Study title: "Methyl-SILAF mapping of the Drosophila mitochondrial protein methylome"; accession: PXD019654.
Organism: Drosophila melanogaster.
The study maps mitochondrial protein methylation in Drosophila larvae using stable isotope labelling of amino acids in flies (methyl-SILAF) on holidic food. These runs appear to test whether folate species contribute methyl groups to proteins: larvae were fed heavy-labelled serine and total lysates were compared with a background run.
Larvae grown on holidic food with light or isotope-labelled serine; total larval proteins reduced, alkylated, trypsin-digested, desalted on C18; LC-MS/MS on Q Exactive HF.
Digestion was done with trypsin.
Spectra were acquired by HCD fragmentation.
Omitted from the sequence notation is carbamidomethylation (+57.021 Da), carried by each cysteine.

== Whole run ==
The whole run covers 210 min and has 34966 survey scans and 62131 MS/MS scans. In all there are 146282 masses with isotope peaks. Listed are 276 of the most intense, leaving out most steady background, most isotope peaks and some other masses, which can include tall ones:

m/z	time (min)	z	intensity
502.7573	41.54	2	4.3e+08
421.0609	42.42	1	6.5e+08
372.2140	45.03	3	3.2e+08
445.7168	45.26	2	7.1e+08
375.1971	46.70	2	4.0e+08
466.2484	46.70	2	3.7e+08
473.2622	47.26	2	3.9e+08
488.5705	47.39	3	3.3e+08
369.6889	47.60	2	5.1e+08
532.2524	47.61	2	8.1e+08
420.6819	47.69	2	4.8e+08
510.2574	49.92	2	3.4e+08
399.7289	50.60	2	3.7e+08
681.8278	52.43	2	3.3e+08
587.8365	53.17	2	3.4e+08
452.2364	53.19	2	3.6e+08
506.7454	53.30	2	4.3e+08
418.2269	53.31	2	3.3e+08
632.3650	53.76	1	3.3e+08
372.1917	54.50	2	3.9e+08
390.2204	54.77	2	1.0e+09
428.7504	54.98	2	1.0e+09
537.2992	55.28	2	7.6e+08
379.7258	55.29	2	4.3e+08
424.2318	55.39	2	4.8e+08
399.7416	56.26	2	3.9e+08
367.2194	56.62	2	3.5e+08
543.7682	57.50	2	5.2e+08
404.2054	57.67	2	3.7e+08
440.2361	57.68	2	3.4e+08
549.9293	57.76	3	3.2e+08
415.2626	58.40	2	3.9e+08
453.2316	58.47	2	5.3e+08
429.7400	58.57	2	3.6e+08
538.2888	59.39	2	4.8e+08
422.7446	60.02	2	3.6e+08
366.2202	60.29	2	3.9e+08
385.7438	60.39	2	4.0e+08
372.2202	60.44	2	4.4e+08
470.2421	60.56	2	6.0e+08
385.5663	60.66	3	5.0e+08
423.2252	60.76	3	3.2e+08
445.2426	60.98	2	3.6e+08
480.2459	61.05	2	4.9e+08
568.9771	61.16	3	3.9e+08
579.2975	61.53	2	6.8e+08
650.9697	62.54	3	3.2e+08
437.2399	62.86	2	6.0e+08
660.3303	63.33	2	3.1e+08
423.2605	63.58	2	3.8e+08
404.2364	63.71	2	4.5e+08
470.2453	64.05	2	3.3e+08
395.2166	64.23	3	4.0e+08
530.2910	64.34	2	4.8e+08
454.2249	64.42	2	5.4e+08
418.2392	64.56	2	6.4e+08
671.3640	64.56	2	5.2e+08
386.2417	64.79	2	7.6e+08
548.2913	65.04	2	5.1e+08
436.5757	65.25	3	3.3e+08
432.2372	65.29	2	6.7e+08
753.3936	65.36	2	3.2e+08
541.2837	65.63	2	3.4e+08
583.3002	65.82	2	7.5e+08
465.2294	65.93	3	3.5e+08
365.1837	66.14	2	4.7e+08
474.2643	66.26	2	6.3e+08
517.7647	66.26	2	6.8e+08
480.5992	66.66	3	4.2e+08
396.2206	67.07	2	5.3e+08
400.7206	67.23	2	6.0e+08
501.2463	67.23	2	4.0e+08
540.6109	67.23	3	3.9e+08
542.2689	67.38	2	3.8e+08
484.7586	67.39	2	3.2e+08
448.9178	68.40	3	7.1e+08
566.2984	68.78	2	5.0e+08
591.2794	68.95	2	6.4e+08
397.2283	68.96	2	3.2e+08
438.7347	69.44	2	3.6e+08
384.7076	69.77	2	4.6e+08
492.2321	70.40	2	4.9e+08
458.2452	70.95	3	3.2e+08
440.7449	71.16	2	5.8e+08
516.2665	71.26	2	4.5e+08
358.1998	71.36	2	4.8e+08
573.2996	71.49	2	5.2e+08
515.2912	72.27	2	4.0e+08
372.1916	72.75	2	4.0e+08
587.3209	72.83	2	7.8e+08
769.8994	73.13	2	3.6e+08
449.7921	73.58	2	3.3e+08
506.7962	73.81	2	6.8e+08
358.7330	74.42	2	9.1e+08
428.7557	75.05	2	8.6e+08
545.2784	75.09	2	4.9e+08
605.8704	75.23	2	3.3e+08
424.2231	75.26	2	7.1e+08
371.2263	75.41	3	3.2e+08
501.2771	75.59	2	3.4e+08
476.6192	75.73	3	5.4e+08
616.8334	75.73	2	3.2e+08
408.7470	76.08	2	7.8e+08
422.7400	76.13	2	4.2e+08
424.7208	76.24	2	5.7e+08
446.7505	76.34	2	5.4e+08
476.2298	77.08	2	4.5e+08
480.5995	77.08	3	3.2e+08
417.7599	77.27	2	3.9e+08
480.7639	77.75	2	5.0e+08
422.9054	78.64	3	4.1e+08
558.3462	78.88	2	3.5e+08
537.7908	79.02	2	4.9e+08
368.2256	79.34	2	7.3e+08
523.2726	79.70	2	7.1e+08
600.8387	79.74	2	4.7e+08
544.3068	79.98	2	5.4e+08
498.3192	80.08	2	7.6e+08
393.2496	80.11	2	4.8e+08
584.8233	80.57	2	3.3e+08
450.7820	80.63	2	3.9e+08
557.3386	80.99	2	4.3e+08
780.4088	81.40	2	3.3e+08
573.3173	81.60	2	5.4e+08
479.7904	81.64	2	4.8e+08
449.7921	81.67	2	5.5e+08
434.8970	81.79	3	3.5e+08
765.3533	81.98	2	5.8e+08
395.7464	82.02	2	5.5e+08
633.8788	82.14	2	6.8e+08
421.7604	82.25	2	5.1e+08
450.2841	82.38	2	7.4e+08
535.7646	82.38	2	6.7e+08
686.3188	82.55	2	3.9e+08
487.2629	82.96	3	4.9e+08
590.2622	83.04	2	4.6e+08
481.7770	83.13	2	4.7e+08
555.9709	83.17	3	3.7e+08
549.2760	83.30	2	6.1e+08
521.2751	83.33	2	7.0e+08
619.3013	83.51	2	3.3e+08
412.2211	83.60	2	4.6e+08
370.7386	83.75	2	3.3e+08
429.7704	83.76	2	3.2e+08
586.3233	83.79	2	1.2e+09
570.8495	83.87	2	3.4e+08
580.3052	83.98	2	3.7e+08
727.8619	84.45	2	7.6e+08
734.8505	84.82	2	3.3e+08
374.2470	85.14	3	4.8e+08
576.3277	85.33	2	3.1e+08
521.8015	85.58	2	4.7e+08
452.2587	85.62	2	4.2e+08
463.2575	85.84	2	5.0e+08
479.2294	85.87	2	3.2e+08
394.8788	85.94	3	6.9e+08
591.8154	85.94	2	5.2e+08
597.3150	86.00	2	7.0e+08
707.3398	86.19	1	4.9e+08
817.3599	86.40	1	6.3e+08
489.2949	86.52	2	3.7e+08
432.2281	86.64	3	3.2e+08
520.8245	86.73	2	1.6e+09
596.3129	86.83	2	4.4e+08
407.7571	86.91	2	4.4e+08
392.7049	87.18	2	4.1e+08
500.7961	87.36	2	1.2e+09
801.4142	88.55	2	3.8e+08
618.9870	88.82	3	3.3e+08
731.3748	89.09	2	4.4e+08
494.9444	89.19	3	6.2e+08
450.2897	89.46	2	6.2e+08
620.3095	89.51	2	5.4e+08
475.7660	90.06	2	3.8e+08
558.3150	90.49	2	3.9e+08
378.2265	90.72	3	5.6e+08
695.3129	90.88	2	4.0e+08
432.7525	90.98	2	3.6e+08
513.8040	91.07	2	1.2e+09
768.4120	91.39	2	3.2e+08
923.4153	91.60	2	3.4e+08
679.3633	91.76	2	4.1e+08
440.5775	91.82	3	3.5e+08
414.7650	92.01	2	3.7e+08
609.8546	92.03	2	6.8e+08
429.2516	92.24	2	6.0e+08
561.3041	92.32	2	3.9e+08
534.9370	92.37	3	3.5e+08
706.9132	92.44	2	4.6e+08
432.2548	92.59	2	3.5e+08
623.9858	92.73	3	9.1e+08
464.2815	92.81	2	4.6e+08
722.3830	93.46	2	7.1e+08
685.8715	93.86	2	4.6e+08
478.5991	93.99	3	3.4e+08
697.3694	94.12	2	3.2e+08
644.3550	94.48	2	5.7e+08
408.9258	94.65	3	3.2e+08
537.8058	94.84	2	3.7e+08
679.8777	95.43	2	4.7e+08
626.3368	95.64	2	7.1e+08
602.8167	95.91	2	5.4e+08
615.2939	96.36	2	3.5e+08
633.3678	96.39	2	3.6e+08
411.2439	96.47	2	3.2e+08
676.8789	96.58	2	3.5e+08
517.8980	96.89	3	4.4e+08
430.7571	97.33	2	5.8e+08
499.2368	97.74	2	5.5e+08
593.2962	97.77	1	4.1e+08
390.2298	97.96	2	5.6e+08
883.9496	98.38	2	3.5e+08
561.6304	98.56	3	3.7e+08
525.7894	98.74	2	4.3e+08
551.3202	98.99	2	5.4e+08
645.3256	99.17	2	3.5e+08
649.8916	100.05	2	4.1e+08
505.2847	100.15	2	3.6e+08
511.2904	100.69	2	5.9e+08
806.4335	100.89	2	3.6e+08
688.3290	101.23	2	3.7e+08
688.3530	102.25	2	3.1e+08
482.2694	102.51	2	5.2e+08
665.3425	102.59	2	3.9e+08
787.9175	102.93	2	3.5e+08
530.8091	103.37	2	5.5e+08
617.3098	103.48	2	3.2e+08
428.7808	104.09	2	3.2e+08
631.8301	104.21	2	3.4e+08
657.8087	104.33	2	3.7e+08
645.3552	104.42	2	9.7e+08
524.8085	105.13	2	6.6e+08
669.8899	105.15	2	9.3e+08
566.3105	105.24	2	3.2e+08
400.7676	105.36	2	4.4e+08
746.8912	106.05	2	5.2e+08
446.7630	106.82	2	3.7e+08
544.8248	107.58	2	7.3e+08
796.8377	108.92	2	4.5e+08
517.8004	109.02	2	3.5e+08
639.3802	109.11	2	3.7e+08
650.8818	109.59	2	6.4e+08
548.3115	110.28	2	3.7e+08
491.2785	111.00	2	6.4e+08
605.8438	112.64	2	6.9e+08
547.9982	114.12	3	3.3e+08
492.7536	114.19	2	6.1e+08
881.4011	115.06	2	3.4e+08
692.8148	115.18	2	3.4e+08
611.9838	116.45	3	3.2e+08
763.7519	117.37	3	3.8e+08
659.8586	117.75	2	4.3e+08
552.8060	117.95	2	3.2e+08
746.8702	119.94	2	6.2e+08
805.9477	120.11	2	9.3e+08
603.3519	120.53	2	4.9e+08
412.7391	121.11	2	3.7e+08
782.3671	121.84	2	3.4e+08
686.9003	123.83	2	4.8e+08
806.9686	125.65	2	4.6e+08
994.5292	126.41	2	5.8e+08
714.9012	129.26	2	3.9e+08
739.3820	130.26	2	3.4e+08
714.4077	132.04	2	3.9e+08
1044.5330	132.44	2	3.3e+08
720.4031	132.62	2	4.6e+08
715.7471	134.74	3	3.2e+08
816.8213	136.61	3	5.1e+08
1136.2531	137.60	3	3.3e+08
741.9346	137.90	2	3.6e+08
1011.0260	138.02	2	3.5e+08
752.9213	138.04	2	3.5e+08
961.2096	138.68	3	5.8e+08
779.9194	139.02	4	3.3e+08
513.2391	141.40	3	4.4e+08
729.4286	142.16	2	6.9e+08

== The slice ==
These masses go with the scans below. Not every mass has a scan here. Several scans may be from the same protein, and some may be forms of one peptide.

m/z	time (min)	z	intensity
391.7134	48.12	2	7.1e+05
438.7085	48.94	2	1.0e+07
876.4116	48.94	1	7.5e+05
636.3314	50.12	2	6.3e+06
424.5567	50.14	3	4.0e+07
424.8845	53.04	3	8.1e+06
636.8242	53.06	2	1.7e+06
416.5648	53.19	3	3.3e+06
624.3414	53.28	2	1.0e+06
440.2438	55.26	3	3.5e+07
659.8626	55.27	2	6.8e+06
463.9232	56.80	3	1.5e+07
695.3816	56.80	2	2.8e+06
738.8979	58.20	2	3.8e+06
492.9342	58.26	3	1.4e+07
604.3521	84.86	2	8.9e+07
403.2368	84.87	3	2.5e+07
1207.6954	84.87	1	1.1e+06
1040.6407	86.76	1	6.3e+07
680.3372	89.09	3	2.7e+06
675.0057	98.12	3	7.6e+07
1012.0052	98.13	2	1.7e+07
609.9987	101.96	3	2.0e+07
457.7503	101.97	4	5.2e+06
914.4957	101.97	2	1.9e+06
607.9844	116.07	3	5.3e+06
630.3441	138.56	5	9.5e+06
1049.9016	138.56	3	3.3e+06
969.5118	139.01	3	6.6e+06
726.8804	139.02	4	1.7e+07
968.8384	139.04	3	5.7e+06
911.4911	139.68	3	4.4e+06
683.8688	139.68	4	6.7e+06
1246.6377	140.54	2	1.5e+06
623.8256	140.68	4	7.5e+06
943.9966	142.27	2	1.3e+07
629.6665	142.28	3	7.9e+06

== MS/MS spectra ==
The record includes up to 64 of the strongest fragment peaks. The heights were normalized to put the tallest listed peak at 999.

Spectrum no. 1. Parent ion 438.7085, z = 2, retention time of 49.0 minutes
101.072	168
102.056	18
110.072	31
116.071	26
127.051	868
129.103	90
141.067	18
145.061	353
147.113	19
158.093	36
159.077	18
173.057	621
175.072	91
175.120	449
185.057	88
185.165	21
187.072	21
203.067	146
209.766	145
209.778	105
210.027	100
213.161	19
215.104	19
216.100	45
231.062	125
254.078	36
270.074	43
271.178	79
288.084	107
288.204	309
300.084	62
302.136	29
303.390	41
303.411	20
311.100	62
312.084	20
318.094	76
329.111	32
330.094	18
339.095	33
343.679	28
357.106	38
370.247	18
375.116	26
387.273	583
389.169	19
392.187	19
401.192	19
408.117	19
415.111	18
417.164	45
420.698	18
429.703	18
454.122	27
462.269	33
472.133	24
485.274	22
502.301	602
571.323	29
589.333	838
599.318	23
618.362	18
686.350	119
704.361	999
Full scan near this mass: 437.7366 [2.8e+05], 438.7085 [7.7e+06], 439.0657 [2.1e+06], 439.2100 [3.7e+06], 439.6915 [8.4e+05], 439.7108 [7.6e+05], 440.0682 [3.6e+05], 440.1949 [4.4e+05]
Assignments:
y6 704.361
y5 589.333
b2 173.057
y4 502.301
y3 387.273
y1 175.120
a2 145.061
y2 288.204
int. DS 203.067
int. DD 231.062
y6-18 686.350
b3 288.084
int. DS-28 175.072
int. DS-18 185.057
y2-17 271.178
int. DDS 318.094
int. DDS-18 300.084
int. DSDV 417.164
b3-18 270.074
b4-18 357.106
y1-17 158.093
y5-18 571.323
int. SDV 302.136
y6-18^2 343.679
b4 375.116
b5-18 472.133
y4-17 485.274
int. VI-28 185.165
int. VI 213.161
y7-18^2 401.192
int. DV 215.104
y3-17 370.247
precursor-18^2 429.703
Ranking:
- GDDSDVIR, high

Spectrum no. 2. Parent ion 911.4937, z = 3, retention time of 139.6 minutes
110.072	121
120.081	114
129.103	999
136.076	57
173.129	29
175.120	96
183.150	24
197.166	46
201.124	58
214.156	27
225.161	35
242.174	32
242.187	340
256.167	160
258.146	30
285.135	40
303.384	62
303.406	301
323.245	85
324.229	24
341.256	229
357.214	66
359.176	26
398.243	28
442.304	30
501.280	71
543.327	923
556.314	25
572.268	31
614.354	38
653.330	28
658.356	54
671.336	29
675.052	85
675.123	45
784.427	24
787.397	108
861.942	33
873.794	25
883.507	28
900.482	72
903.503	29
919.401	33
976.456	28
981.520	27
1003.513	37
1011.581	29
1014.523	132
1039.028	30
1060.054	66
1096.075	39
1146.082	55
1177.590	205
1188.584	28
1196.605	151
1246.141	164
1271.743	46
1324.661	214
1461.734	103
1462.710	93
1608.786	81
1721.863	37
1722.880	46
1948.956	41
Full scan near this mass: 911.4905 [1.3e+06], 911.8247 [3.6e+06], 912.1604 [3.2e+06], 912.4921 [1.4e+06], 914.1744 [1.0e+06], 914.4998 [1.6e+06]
Assignments:
y5 543.327
b2 242.187
b3 341.256
y11 1324.661
y10 1177.590
y22^2 1246.141
y21^2 1196.605
y9 1014.523
H immonium 110.072
F immonium 120.081
y7 787.397
y1 175.120
b3-18 323.245
y13 1608.786
y8 900.482
y18^2 1060.054
int. VT 201.124
Y immonium 136.076
y20^2 1146.082
y6 658.356
b12 1271.743
y14 M+1 1722.880
int. FH 285.135
b6 614.354
y14 1721.863
y17^2 1003.513
b2-17 225.161
b4 442.304
int. VTG 258.146
b10 1011.581
int. VT-28 173.129
int. LGQV 398.243
y23^3 873.794
b3-17 324.229
Ranking:
- LKVTGDLGQVLFHFYNLEDPASIR, high

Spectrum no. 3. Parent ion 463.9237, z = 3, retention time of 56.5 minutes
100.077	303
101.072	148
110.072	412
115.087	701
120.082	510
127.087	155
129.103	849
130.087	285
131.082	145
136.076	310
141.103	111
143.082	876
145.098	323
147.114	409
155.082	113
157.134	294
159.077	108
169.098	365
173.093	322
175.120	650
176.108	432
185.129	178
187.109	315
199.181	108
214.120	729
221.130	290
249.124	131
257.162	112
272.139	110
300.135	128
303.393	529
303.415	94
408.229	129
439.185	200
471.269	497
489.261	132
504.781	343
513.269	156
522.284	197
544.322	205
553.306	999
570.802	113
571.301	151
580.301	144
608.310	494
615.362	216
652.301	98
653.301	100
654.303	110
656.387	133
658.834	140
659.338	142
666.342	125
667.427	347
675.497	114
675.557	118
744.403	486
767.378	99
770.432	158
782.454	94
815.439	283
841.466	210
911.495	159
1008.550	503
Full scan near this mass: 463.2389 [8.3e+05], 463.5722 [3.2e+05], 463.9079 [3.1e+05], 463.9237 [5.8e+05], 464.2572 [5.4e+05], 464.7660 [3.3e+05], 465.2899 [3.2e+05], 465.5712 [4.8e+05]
Assignments:
y10^2 553.306
b2 143.082
y1-18 129.103
b3 214.120
a2 115.087
y9 1008.550
b7 608.310
y1 147.114
y6 667.427
y9^2 504.781
y1-17 130.087
int. PPED 439.185
y8 911.495
y7 782.454
Ranking:
- AAAAPPEDGPRPLK, high

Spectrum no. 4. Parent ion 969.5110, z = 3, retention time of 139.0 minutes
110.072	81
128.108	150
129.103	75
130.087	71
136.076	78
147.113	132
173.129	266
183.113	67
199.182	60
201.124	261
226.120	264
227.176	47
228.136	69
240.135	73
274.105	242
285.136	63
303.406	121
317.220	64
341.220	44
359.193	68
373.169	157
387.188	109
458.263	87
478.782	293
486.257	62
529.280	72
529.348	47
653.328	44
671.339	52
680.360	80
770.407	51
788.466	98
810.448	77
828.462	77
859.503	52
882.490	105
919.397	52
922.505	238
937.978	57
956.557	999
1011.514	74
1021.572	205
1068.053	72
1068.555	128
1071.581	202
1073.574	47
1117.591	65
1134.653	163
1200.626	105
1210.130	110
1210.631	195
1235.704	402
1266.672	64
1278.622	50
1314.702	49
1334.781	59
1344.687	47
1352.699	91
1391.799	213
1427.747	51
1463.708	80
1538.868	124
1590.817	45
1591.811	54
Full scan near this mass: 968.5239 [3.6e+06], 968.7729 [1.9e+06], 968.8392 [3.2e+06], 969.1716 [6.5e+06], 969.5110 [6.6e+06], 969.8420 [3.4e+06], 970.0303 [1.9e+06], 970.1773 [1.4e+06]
Assignments:
y9 956.557
y9^2 478.782
a2 173.129
b2 201.124
int. TGD 274.105
y10 1071.581
y21^2 M+1 1210.631
b4 373.169
y1 147.113
y18^2 M+1 1068.555
y21^2 1210.130
int. TGDL 387.188
y11 1200.626
y7 788.466
y24^2 1352.699
a5 458.263
H immonium 110.072
Y immonium 136.076
y1-18 129.103
y17^2 1011.514
b3-18 240.135
y18^2 1068.053
y1-17 130.087
int. QV 228.136
b2-18 183.113
y19^2 1117.591
y22^2 1266.672
y3 317.220
int. FH 285.136
b5 486.257
y16^2 937.978
b14 1591.811
y8 859.503
b7 671.339
y13 1427.747
b8 770.407
y14 1590.817
b7-18 653.328
int. QVL 341.220
Ranking:
- VTGDLGQVLFHFYNLEDPASIRDAVK via the M+2 peak, high

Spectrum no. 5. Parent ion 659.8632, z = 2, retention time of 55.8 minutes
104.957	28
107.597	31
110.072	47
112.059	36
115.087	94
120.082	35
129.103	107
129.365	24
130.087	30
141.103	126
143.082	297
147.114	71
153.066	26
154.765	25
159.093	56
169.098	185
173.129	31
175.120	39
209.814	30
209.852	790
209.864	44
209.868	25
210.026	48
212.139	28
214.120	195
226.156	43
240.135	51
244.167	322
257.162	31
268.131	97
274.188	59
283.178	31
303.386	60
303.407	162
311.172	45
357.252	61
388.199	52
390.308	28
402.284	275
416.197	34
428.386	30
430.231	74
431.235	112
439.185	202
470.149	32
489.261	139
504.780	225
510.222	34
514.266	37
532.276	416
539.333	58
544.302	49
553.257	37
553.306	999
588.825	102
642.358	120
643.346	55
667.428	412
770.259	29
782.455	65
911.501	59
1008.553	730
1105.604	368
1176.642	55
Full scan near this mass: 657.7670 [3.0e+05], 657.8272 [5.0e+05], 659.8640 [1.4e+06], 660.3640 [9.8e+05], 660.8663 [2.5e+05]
Compared with scan 3, this peptide measures about 71.04 Da lighter. Recurring here: scan 3's b3, y1, y6, y7, y8, y9, y9^2 and y10^2.
Assignments:
y10^2 553.306
y9 1008.553
y6 667.428
y10 1105.604
b2 143.082
y9^2 504.780
int. PPED 439.185
b3 214.120
int. AP 169.098
int. AP-28 141.103
y1-18 129.103
y11^2 588.825
a2 115.087
y1 147.114
y7 782.455
y3 357.252
y8 911.501
y11 1176.642
int. AAP 240.135
y10-18^2 544.302
b4 311.172
a4 283.178
y1-17 130.087
Ranking:
- AAAPPEDGPRPLK, fairly high

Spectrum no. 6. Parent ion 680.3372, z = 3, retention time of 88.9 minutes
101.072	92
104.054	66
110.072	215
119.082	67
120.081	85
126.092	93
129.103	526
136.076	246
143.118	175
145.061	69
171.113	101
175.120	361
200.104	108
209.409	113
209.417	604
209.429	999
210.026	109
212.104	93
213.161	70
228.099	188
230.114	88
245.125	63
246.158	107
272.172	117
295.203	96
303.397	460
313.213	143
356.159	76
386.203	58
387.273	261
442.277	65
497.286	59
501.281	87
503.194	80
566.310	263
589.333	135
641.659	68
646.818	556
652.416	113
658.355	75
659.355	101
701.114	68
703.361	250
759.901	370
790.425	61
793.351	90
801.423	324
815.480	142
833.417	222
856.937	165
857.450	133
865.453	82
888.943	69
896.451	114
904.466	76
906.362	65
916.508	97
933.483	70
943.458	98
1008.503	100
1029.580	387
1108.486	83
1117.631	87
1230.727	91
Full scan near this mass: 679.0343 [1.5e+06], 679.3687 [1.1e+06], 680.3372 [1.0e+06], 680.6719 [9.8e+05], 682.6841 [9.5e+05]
Against scan 1, the neutral mass is about 1162.59 Da heavier. Recurring here: that scan's y1, y3 and y5.
Assignments:
y11^2 646.818
y13^2 759.901
y1 175.120
y14-64^2 801.423
y3 387.273
y12^2 703.361
Y immonium 136.076
y14^2 833.417
b3-18 228.099
y5 589.333
Q immonium 101.072
b5-18 503.194
b4-18 356.159
b2 145.061
y15-17^2 888.943
M immonium 104.054
Ranking:
- SGTQM[Oxidation]ILPYRGDDSDVIR, fairly high

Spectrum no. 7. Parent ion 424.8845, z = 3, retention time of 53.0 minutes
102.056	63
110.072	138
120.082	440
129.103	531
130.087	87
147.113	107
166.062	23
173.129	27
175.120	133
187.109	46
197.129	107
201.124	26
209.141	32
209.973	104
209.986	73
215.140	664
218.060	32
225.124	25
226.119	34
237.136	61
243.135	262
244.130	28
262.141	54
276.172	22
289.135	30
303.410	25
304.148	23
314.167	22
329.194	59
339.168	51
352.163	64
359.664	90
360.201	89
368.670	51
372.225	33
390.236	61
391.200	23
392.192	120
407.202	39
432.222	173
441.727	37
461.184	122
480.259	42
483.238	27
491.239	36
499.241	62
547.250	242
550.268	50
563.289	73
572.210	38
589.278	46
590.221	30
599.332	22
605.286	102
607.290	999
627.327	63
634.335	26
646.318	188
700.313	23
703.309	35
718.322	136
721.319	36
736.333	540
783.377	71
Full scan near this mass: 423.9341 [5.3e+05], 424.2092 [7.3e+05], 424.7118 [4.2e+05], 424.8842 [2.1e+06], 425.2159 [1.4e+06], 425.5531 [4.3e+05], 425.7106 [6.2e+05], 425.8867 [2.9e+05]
Assignments:
F immonium 120.082
y5 547.250
y6 646.318
y4 432.222
H immonium 110.072
y1 175.120
y7^2 392.192
y10^2 563.289
y7 783.377
int. DVH 352.163
b5 627.327
E immonium 102.056
y9^2 499.241
int. KDVH 480.259
y8^2 441.727
b3 391.200
b2 276.172
b5^2 314.167
a5 599.332
Ranking:
- FKDVHVN[Deamidated]GAER, high

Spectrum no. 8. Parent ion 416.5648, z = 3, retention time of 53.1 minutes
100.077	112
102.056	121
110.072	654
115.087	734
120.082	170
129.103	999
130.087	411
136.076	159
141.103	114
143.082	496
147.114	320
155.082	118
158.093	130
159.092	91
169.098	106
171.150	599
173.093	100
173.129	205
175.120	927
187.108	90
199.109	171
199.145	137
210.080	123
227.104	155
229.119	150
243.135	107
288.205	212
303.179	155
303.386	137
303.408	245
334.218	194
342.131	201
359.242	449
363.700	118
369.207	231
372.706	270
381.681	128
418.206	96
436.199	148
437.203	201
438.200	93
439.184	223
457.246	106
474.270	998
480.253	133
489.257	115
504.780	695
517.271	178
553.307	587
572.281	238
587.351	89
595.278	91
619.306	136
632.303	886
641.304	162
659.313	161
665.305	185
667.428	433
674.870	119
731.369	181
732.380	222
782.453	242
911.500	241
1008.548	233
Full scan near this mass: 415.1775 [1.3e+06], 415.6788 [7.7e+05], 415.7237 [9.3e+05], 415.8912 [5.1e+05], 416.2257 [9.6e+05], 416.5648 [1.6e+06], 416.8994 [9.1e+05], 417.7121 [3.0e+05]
Compared with scan 5, the neutral mass is about 71.04 Da lighter. The peaks in common include scan 5's b2, y1, y6, y7, y8, y9, y9^2 and y10^2.
Assignments:
y1-18 129.103
a2 115.087
y9^2 504.780
y10^2 553.307
b2 143.082
y6 667.428
y1-17 130.087
y1 147.114
y7 782.453
y8 911.500
y9 1008.548
y10^3 369.207
int. PPED 439.184
int. PED 342.131
y6^2 334.218
E immonium 102.056
Ranking:
- AAPPEDGPRPLK, high

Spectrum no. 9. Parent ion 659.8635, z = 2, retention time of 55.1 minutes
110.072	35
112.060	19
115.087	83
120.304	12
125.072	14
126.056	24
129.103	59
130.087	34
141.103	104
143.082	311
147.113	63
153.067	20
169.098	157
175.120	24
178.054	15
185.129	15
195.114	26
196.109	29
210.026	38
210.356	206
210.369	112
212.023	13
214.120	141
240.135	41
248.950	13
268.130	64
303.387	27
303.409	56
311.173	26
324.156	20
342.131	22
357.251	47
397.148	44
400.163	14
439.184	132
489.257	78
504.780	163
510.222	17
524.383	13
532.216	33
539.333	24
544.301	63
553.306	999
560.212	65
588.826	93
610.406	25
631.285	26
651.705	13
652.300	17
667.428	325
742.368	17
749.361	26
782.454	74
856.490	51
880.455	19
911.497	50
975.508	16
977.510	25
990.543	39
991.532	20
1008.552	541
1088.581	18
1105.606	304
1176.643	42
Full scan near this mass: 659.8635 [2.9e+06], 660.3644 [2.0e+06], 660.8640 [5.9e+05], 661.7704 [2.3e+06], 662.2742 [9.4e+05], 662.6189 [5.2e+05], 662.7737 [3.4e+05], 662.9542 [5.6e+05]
Same precursor as scan 5. Recurring here: scan 5's y7, y8, y9, y9^2, y10, y10^2, y11 and y11^2.
Assignments:
y10^2 553.306
y9 1008.552
y6 667.428
b2 143.082
y10 1105.606
y9^2 504.780
int. AP 169.098
b3 214.120
int. PPED 439.184
int. AP-28 141.103
y11^2 588.826
a2 115.087
y7 782.454
y10-18^2 544.301
y1 147.113
y1-18 129.103
y8 911.497
y3 357.251
y11 1176.643
int. AAP 240.135
y9-18 990.543
y1-17 130.087
b3-18 196.109
int. PP 195.114
b4 311.173
y5 610.406
int. PED 342.131
int. PPE 324.156
y9-17 991.532
y10-17 1088.581
b7 652.300
b2-18 125.072
Ranking:
- AAAPPEDGPRPLK, high

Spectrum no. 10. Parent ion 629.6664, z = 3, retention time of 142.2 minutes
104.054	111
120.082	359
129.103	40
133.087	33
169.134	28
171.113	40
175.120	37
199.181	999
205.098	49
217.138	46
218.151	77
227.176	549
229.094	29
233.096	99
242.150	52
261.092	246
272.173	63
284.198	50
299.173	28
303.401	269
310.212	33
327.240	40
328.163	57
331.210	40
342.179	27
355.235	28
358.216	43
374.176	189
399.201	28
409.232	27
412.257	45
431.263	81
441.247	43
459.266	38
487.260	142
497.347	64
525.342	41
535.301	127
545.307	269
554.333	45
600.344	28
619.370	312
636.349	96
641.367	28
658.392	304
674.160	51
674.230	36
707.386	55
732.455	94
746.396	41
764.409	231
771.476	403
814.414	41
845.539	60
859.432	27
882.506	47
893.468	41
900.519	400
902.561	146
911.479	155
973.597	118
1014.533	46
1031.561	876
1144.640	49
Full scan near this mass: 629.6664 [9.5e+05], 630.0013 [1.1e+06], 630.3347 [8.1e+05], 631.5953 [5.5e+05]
Assignments:
F immonium 120.082
y8 764.409
y9 911.479
y5 535.301
y6 636.349
y7 707.386
y8-18 746.396
y9-18 893.468
y3 331.210
y1 175.120
b9-18 859.432
Ranking:
- SSFNGIVATVFGATGFVGR, fairly high

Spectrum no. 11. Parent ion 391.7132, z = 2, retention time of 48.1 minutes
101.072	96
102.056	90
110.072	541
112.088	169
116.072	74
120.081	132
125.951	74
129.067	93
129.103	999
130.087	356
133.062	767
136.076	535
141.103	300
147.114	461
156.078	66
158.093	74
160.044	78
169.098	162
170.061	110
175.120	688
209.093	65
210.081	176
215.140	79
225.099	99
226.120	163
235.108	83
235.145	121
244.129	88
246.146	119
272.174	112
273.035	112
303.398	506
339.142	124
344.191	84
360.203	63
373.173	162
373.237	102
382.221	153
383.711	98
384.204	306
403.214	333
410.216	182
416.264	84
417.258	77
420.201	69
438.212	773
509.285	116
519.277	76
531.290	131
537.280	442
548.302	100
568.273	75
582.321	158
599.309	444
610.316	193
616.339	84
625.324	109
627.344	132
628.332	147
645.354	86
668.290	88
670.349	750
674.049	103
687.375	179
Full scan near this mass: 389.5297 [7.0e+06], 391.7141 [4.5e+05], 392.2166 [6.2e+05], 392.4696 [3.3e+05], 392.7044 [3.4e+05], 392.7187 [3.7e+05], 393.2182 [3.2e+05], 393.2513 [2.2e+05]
Assignments:
b4 438.212
y1 133.062
H immonium 110.072
b5 537.280
a4 410.216
y6-17 628.332
y6-18 627.344
b3 339.142
y2 246.146
a5 509.285
b2 225.099
y6 645.354
b4-18 420.201
Ranking:
- HSNVVIN, high

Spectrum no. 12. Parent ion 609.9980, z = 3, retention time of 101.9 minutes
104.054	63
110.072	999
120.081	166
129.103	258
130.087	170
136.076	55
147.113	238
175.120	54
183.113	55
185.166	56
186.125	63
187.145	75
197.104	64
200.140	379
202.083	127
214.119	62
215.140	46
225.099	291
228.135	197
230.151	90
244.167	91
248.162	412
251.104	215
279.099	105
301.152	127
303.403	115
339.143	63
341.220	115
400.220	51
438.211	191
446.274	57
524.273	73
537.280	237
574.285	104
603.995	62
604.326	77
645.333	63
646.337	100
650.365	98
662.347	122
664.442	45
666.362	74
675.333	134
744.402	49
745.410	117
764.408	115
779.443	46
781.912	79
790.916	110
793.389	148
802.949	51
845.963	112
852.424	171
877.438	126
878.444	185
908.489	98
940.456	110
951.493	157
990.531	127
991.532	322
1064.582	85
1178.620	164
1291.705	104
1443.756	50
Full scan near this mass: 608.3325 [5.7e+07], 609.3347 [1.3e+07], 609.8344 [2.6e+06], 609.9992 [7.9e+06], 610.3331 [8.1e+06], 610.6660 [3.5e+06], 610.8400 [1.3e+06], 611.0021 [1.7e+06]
Relative to scan 11, the neutral mass is about 1045.56 Da heavier. Recurring here: scan 11's b2, b3, b4 and b5. Moved by the same mass: that scan's y1 to 1178.620 (y10 here), y2 to 1291.705 (y11 here).
Assignments:
H immonium 110.072
y2 248.162
int. IN-28 200.140
b2 225.099
y1-18 129.103
y1 147.113
b5 537.280
int. IN 228.135
b4 438.211
y7 852.424
y1-17 130.087
F immonium 120.081
y10 1178.620
y8 951.493
int. SN 202.083
int. SNV 301.152
b7 764.408
int. INL 341.220
y15^2 845.963
b14^2 790.916
y11 1291.705
b6 650.365
y2-18 230.151
y9 1064.582
b14-18^2 781.912
precursor-17^3 604.326
y4 524.273
a2 197.104
b3 339.143
int. NV-28 186.125
precursor-18^3 603.995
int. NV 214.119
int. SNVV 400.220
Ranking:
- HSNVVINLVGRDFETK, high
Likely interfering peptide: TAIHTAAIEMLTGPDSAK/3 at m/z 609.65, with y6 574.285, b7 666.362, y7 675.333, b8 779.443, b9 908.489

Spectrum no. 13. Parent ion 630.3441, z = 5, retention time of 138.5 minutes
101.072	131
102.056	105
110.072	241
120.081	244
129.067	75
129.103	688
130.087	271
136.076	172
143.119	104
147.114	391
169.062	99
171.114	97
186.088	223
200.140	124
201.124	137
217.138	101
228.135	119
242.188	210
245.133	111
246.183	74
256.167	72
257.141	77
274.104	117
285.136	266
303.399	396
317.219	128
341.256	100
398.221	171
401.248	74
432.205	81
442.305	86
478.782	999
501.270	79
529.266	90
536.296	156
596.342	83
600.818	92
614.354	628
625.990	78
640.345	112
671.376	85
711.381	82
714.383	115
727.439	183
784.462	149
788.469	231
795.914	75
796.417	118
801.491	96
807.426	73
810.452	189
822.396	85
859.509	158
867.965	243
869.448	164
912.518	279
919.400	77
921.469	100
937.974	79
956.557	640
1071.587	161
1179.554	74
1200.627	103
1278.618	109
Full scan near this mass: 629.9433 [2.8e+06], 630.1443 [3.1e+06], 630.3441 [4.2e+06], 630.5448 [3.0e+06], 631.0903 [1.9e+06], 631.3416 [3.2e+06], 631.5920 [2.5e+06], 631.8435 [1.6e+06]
Assignments:
y9^2 478.782
y1-18 129.103
y9 956.557
b6 614.354
y1 147.114
b9 912.518
y1-17 130.087
int. FH 285.136
F immonium 120.081
H immonium 110.072
y7 788.469
int. GQ 186.088
b2 242.188
b7 727.439
Y immonium 136.076
int. LFH 398.221
y15^2 869.448
y10 1071.587
y8 859.509
y10^2 536.296
b8 784.462
int. VT 201.124
Q immonium 101.072
y3 317.219
int. QV-28 200.140
int. QV 228.135
y14^2 M+1 796.417
int. TGD 274.104
y13^2 714.383
int. PASIRD 640.345
E immonium 102.056
int. LG-28 143.119
y11 1200.627
b3 341.256
int. LG 171.114
y11^2 600.818
b4 442.305
b6-18 596.342
int. FHF 432.205
y16^2 937.974
int. FH-28 257.141
y14^2 795.914
y2 246.183
Ranking:
- LKVTGDLGQVLFHFYNLEDPASIRDAVK via the M+2 peak, high

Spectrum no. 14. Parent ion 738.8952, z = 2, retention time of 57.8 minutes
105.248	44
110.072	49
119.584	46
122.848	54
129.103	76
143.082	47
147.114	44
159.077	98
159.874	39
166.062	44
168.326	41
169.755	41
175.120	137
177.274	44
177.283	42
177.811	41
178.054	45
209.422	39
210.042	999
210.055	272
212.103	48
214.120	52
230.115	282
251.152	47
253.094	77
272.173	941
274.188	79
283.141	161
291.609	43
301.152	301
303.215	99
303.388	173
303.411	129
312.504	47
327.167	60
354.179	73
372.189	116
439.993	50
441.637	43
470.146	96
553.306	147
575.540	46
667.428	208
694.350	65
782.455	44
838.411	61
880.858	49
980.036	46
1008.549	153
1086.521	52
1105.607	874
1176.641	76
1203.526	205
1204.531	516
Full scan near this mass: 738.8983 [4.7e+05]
Compared with scan 3, this peptide measures about 87.03 Da heavier. Recurring here: scan 3's y1, y6, y7, y9 and y10^2. Moved by the same mass: scan 3's b2 to 230.115 (b3 here), b3 to 301.152 (b4 here).
Assignments:
y10 1105.607
b4 301.152
b3 230.115
y6 667.428
b4-18 283.141
y9 1008.549
y10^2 553.306
b5 372.189
b2 159.077
y1-18 129.103
y11 1176.641
b5-18 354.179
int. AAA 214.120
b3-18 212.103
y7 782.455
y1 147.114
Ranking:
- SAAAAPPEDGPRPLK, high

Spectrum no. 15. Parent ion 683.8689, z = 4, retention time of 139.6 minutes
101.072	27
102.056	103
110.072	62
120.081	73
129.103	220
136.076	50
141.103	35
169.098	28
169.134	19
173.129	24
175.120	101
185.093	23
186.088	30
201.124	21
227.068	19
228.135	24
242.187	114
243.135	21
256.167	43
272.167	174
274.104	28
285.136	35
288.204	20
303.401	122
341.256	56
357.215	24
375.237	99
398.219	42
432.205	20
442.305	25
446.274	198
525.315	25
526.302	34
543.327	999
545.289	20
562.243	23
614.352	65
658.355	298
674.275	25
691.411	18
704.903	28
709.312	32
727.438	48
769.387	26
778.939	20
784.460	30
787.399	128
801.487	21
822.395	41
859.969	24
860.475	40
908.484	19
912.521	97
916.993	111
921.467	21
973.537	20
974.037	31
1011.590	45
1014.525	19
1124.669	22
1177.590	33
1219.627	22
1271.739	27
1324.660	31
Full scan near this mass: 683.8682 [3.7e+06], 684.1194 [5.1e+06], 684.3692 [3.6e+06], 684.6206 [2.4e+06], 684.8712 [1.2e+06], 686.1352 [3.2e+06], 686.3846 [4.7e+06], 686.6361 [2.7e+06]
The same neutral mass as scan 2, at another charge and at about the same time. The peaks in common include scan 2's b12, y1, y5, y6, y7, y9, y10 and y11.
Assignments:
y5 543.327
y6 658.355
y4 446.274
y5^2 272.167
y7 787.399
b2 242.187
b16^2 916.993
E immonium 102.056
y1 175.120
y3 375.237
b9 912.521
F immonium 120.081
b6 614.352
H immonium 110.072
b3 341.256
Y immonium 136.076
b7 727.438
b10 1011.590
int. LFH 398.219
b15^2 M+1 860.475
int. PA-28 141.103
int. FH 285.136
y5-17 526.302
y10 1177.590
y11 1324.660
b17^2 M+1 974.037
b8 784.460
int. GQ 186.088
int. TGD 274.104
b13^2 704.903
int. PA 169.098
Q immonium 101.072
b12 1271.739
y7-18 769.387
b4 442.305
y5-18 525.315
int. QV 228.135
b15^2 859.969
int. VT-28 173.129
int. HFYN 562.243
b11 1124.669
int. LE 243.135
int. VT 201.124
int. LFHF 545.289
y2 288.204
int. FHF 432.205
b17^2 973.537
y9 1014.525
b16-17^2 908.484
Ranking:
- LKVTGDLGQVLFHFYNLEDPASIR, high

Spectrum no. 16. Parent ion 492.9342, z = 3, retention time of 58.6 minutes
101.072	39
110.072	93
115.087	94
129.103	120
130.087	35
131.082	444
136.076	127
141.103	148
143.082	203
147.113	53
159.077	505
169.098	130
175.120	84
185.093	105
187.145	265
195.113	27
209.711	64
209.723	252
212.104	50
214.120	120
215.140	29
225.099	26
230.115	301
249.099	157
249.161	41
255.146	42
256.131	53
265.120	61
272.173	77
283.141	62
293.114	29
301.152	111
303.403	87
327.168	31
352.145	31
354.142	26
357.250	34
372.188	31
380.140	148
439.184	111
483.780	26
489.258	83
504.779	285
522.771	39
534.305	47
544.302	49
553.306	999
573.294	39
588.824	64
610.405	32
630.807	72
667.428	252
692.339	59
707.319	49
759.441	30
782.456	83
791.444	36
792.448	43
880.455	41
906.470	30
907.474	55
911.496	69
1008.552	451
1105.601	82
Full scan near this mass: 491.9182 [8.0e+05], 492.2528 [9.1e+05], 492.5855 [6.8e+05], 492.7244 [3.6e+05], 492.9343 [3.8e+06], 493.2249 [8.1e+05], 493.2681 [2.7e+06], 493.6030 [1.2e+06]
The same neutral mass as scan 14, in a different charge state. The peaks in common include scan 14's b4, b5, y1, y6, y7, y9, y10 and y10^2.
Assignments:
y10^2 553.306
b2 159.077
y9 1008.552
a2 131.082
b3 230.115
y9^2 504.779
y6 667.428
int. AA 143.082
int. AP-28 141.103
int. AP 169.098
int. AAA 214.120
y1-18 129.103
int. PPED 439.184
b4 301.152
int. AA-28 115.087
y7 782.456
y10 1105.601
y8 911.496
y11^2 588.824
b4-18 283.141
y1 147.113
b3-18 212.104
y10-18^2 544.302
y1-17 130.087
y3 357.250
y5 610.405
b5 372.188
int. PP 195.113
Ranking:
- SAAAAPPEDGPRPLK, high

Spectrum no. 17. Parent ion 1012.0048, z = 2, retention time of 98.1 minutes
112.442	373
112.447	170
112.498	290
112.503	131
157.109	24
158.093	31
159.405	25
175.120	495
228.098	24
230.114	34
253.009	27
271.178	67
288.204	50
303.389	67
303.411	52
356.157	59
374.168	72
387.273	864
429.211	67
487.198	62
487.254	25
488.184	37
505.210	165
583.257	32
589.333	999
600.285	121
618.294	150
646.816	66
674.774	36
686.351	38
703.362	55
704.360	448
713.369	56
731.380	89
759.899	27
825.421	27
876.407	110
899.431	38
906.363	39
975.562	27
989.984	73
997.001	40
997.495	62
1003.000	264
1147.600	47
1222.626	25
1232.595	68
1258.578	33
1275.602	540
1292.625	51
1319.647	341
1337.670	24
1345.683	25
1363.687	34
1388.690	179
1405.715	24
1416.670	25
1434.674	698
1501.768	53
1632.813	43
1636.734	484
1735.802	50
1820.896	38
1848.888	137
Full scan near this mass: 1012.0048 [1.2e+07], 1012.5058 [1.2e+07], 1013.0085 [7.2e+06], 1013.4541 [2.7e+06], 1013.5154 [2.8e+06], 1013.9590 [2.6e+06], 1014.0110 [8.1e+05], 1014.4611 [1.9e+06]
Compared with scan 6, the neutral mass is about 15.99 Da lighter. The peaks in common include that scan's y1, y3, y5, y11^2, y12^2 and y13^2. Moved by the same mass, divided by the ion's charge: that scan's y14^2 to 825.421.
Assignments:
y5 589.333
y3 387.273
b13 1434.674
y11-17 1275.602
y1 175.120
b15 1636.734
y6 704.360
b12 1319.647
precursor-18^2 1003.000
y12-17 1388.690
b5 505.210
b6 618.294
b17 1848.888
b6-18 600.285
y8 876.407
b7 731.380
b4 374.168
y2-17 271.178
y11^2 646.816
b5-18 487.198
b4-18 356.157
b7-18 713.369
y12^2 703.362
y13-17 1501.768
y11 1292.625
b16 1735.802
y2 288.204
b10 1147.600
y14-17 1632.813
y6-18 686.351
a17 1820.896
b5-17 488.184
int. TQ 230.114
y1-17 158.093
y13^2 759.899
y14^2 825.421
b13-18 1416.670
b3-18 228.098
y1-18 157.109
y12 1405.715
Ranking:
- SGTQMILPYRGDDSDVIR, high

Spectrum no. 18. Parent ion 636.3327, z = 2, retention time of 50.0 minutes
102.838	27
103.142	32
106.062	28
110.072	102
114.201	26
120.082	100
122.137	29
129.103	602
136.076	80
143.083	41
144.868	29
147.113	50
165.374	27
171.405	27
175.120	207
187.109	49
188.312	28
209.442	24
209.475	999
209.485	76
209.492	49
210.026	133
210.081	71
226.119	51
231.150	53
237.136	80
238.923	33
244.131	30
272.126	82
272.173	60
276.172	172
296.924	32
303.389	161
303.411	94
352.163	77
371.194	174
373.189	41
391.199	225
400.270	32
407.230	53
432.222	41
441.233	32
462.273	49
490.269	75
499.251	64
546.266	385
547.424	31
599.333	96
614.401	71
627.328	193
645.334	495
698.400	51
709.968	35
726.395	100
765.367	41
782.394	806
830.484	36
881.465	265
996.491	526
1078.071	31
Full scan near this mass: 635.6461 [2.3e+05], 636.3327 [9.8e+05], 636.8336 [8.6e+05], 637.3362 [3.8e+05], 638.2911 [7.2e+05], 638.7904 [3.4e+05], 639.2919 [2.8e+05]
Relative to scan 7, this peptide measures about 0.98 Da lighter. Recurring here: that scan's b2, b3, b5, y1 and y4. Moved by the same mass, divided by the ion's charge: scan 7's y5 to 546.266, y6 to 645.334, y7 to 782.394, y8^2 to 441.233.
Assignments:
y7 782.394
y9 996.491
y6 645.334
y5 546.266
y8 881.465
b3 391.199
y1 175.120
b5 627.328
b2 276.172
H immonium 110.072
F immonium 120.082
b6 726.395
a5 599.333
int. VH 237.136
int. DVH 352.163
b4 490.269
a6 698.400
a4 462.273
y4 432.222
y7-17 765.367
b3-18 373.189
y8^2 441.233
int. KD 244.131
Ranking:
- FKDVHVNGAER, high

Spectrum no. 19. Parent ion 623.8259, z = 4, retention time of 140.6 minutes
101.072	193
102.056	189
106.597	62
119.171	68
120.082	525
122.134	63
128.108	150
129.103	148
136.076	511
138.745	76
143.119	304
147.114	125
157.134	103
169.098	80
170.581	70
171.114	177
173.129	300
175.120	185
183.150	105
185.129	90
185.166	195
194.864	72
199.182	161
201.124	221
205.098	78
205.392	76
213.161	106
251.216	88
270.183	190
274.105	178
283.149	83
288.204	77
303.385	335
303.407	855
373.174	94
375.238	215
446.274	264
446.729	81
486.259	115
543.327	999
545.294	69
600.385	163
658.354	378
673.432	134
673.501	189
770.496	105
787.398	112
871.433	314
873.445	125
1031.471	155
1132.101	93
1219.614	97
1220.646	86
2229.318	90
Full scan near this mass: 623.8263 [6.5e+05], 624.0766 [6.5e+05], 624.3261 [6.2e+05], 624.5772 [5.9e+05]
Assignments:
y5 543.327
F immonium 120.082
Y immonium 136.076
y6 658.354
a2 173.129
y4 446.274
b2 201.124
y3 375.238
Q immonium 101.072
E immonium 102.056
y1 175.120
int. TGD 274.105
b5 486.259
y7 787.398
b4 373.174
y2 288.204
int. LFHF 545.294
Ranking:
- VTGDLGQVLFHFYNLEDPASIR via the M+1 peak, fairly high

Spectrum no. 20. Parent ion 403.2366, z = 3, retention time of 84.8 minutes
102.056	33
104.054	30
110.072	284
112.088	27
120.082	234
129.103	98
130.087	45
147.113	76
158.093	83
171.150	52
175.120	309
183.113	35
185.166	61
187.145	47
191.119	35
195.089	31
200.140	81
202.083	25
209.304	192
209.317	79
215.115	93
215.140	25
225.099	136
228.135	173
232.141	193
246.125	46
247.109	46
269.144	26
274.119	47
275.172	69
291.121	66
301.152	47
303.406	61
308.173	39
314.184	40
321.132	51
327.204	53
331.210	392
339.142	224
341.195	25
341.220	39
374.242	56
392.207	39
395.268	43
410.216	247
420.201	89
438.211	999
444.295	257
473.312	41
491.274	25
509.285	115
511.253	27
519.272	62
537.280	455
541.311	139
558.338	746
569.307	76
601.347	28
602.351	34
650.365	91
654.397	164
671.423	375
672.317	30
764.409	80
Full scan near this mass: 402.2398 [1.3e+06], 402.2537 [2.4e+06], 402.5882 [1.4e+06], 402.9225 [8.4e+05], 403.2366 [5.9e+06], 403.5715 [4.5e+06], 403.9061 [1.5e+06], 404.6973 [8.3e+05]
Against scan 11, the neutral mass is about 425.28 Da heavier. Shared peaks include that scan's b2, b3, b4 and b5. Shifted by that mass: scan 11's y1 to 558.338 (y5 here), y2 to 671.423 (y6 here).
Assignments:
b4 438.211
y5 558.338
b5 537.280
y3 331.210
y6 671.423
y1 175.120
H immonium 110.072
y4 444.295
a4 410.216
b3 339.142
y2 232.141
int. IN 228.135
y6-17 654.397
y5-17 541.311
b2 225.099
a5 509.285
y2-17 215.115
b6 650.365
b4-18 420.201
y1-17 158.093
int. IN-28 200.140
b7 764.409
b5-18 519.272
int. VIN 327.204
b3-18 321.132
int. SNV 301.152
y3-17 314.184
int. INL 341.220
R-17 immonium 112.088
b5^2 269.144
int. SN 202.083
Ranking:
- HSNVVINLVGR, high

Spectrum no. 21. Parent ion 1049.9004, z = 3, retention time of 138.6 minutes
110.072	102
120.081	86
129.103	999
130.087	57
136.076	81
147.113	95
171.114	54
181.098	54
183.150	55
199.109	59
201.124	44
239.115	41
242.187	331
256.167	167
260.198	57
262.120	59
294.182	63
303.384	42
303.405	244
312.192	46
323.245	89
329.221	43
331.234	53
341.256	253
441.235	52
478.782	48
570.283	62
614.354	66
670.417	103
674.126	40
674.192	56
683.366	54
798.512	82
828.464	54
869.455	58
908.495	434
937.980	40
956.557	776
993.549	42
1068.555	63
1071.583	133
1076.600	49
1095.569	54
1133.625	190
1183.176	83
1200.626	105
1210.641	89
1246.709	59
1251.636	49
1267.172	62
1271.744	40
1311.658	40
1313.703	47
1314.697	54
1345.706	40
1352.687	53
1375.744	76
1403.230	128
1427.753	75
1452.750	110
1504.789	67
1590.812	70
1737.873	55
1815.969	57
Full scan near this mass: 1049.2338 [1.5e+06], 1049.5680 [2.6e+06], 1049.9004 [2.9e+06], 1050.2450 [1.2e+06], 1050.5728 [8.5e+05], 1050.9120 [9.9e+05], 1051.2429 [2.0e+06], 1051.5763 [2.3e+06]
Assignments:
y1-18 129.103
y9 956.557
b2 242.187
b3 341.256
y10 1071.583
y25^2 1403.230
y26^2 1452.750
y11 1200.626
H immonium 110.072
y1 147.113
b3-18 323.245
F immonium 120.081
Y immonium 136.076
y13 1427.753
y14 1590.812
b6 614.354
y15^2 869.455
y1-17 130.087
y15 1737.873
b19^2 1095.569
y12 M+1 1314.697
int. LG 171.114
y24^2 1352.687
y9^2 478.782
y12 1313.703
int. VT 201.124
int. KVT 329.221
b12 1271.744
y16^2 937.980
Ranking:
- LKVTGDLGQVLFHFYNLEDPASIRDAVK via the M+2 peak, fairly high

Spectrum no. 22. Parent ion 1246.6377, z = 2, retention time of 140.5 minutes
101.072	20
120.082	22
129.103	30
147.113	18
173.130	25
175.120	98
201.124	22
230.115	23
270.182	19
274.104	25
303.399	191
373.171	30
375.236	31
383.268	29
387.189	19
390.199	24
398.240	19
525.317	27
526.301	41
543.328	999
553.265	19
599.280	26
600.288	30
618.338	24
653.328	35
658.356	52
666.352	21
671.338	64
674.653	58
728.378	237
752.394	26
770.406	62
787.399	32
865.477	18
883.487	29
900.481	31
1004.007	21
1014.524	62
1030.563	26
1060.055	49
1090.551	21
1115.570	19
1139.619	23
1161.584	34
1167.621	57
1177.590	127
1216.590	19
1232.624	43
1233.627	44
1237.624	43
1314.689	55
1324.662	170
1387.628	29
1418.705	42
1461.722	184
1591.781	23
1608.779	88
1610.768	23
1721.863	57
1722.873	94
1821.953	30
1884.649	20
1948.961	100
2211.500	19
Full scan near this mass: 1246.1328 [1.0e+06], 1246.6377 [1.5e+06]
Assignments:
y5 543.328
y12 1461.722
y11 1324.662
y10 1177.590
b17 1948.961
y1 175.120
y14 M+1 1722.873
y13 1608.779
b7 671.338
y9 1014.524
b8 770.406
y14 1721.863
b11 1167.621
b12 1314.689
y6 658.356
y18^2 1060.055
precursor-17^2 1237.624
y5-17 526.301
b7-18 653.328
y7 787.399
y3 375.236
y8 900.481
b4 373.171
b9 883.487
y5-18 525.317
b8-18 752.394
b10 1030.563
int. TGD 274.104
a2 173.130
a11 1139.619
b14 1591.781
b2 201.124
F immonium 120.082
Q immonium 101.072
int. LGQV 398.240
int. TGDL 387.189
b9-18 865.477
Ranking:
- VTGDLGQVLFHFYNLEDPASIR via the M+1 peak, high

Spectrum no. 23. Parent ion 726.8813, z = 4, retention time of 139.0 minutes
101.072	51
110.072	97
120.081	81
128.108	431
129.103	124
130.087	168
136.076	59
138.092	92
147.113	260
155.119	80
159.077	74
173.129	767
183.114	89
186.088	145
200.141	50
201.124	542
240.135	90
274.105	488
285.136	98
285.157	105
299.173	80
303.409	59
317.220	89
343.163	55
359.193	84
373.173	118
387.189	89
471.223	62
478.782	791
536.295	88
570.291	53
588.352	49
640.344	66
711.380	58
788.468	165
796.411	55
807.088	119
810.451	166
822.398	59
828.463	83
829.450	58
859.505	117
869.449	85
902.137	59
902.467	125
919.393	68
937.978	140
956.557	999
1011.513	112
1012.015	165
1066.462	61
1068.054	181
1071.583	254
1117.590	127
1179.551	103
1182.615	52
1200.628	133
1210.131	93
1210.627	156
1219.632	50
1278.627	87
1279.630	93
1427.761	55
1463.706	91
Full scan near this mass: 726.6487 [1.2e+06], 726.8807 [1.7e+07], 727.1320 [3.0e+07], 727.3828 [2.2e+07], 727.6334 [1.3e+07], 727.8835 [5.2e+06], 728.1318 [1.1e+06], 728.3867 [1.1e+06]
Assignments:
y9 956.557
y9^2 478.782
a2 173.129
b2 201.124
int. TGD 274.105
y1 147.113
y10 1071.583
y18^2 1068.054
y1-17 130.087
y7 788.468
y17^2 M+1 1012.015
y21^2 M+1 1210.627
int. GQ 186.088
y16^2 937.978
y11 1200.628
y19^2 1117.590
y24^3 M+1 902.467
y1-18 129.103
y21^3 807.088
b4 373.173
y8 859.505
y17^2 1011.513
int. GQV 285.157
int. FH 285.136
H immonium 110.072
y21^2 1210.131
b3-18 240.135
y3 317.220
b2-18 183.114
int. TGDL 387.189
y10^2 536.295
y15^2 869.449
F immonium 120.081
int. LGQ 299.173
int. TG 159.077
int. PASIRD 640.344
y24^3 902.137
Y immonium 136.076
y13 1427.761
int. GDLG 343.163
y11-18 1182.615
Q immonium 101.072
y5 588.352
Ranking:
- VTGDLGQVLFHFYNLEDPASIRDAVK, high

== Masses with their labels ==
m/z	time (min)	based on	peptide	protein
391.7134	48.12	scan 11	HSNVVIN	ND-39
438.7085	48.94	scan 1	GDDSDVIR	ND-39
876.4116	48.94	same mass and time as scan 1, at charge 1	GDDSDVIR	ND-39
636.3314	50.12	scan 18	FKDVHVNGAER	ND-39
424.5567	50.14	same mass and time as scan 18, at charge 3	FKDVHVNGAER	ND-39
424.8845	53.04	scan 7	FKDVHVN[Deamidated]GAER	ND-39
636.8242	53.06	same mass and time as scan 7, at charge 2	FKDVHVN[Deamidated]GAER	ND-39
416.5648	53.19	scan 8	AAPPEDGPRPLK	ND-39
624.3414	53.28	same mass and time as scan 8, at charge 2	AAPPEDGPRPLK	ND-39
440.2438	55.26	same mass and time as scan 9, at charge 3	AAAPPEDGPRPLK	ND-39
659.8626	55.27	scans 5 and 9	AAAPPEDGPRPLK	ND-39
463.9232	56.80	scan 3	AAAAPPEDGPRPLK	ND-39
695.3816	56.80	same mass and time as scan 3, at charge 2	AAAAPPEDGPRPLK	ND-39
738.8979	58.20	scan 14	SAAAAPPEDGPRPLK	ND-39
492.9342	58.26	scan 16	SAAAAPPEDGPRPLK	ND-39
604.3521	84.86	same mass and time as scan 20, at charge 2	HSNVVINLVGR	ND-39
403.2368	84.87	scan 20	HSNVVINLVGR	ND-39
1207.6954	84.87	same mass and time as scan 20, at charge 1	HSNVVINLVGR	ND-39
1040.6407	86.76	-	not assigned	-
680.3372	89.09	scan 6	SGTQM[Oxidation]ILPYRGDDSDVIR	ND-39
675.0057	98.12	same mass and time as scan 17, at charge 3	SGTQMILPYRGDDSDVIR	ND-39
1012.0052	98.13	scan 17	SGTQMILPYRGDDSDVIR	ND-39
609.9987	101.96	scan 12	HSNVVINLVGRDFETK	ND-39
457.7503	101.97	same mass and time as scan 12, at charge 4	HSNVVINLVGRDFETK	ND-39
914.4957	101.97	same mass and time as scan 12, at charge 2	HSNVVINLVGRDFETK	ND-39
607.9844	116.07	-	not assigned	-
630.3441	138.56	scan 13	LKVTGDLGQVLFHFYNLEDPASIRDAVK via the M+2 peak	ND-39
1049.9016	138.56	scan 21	LKVTGDLGQVLFHFYNLEDPASIRDAVK via the M+2 peak	ND-39
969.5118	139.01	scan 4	VTGDLGQVLFHFYNLEDPASIRDAVK via the M+2 peak	ND-39
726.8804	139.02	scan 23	VTGDLGQVLFHFYNLEDPASIRDAVK	ND-39
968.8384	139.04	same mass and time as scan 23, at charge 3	VTGDLGQVLFHFYNLEDPASIRDAVK	ND-39
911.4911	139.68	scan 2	LKVTGDLGQVLFHFYNLEDPASIR	ND-39
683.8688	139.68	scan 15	LKVTGDLGQVLFHFYNLEDPASIR	ND-39
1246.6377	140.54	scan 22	VTGDLGQVLFHFYNLEDPASIR via the M+1 peak	ND-39
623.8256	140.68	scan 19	VTGDLGQVLFHFYNLEDPASIR via the M+1 peak	ND-39
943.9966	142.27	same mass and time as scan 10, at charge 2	SSFNGIVATVFGATGFVGR	ND-39
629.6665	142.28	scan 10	SSFNGIVATVFGATGFVGR	ND-39

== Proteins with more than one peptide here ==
- Scans 1, 2, 3, 4, 5, 6, 7, 8, 9, 10, 11, 12, 13, 14, 15, 16, 17, 18, 19, 20, 21, 22 and 23: 15 peptides of NADH dehydrogenase [ubiquinone] 1 alpha subcomplex subunit 9, mitochondrial (ND-39, Q9VPE2). These scans cover residues 30-44, 59-77, 86-147 and 151-161 of its 416 residues.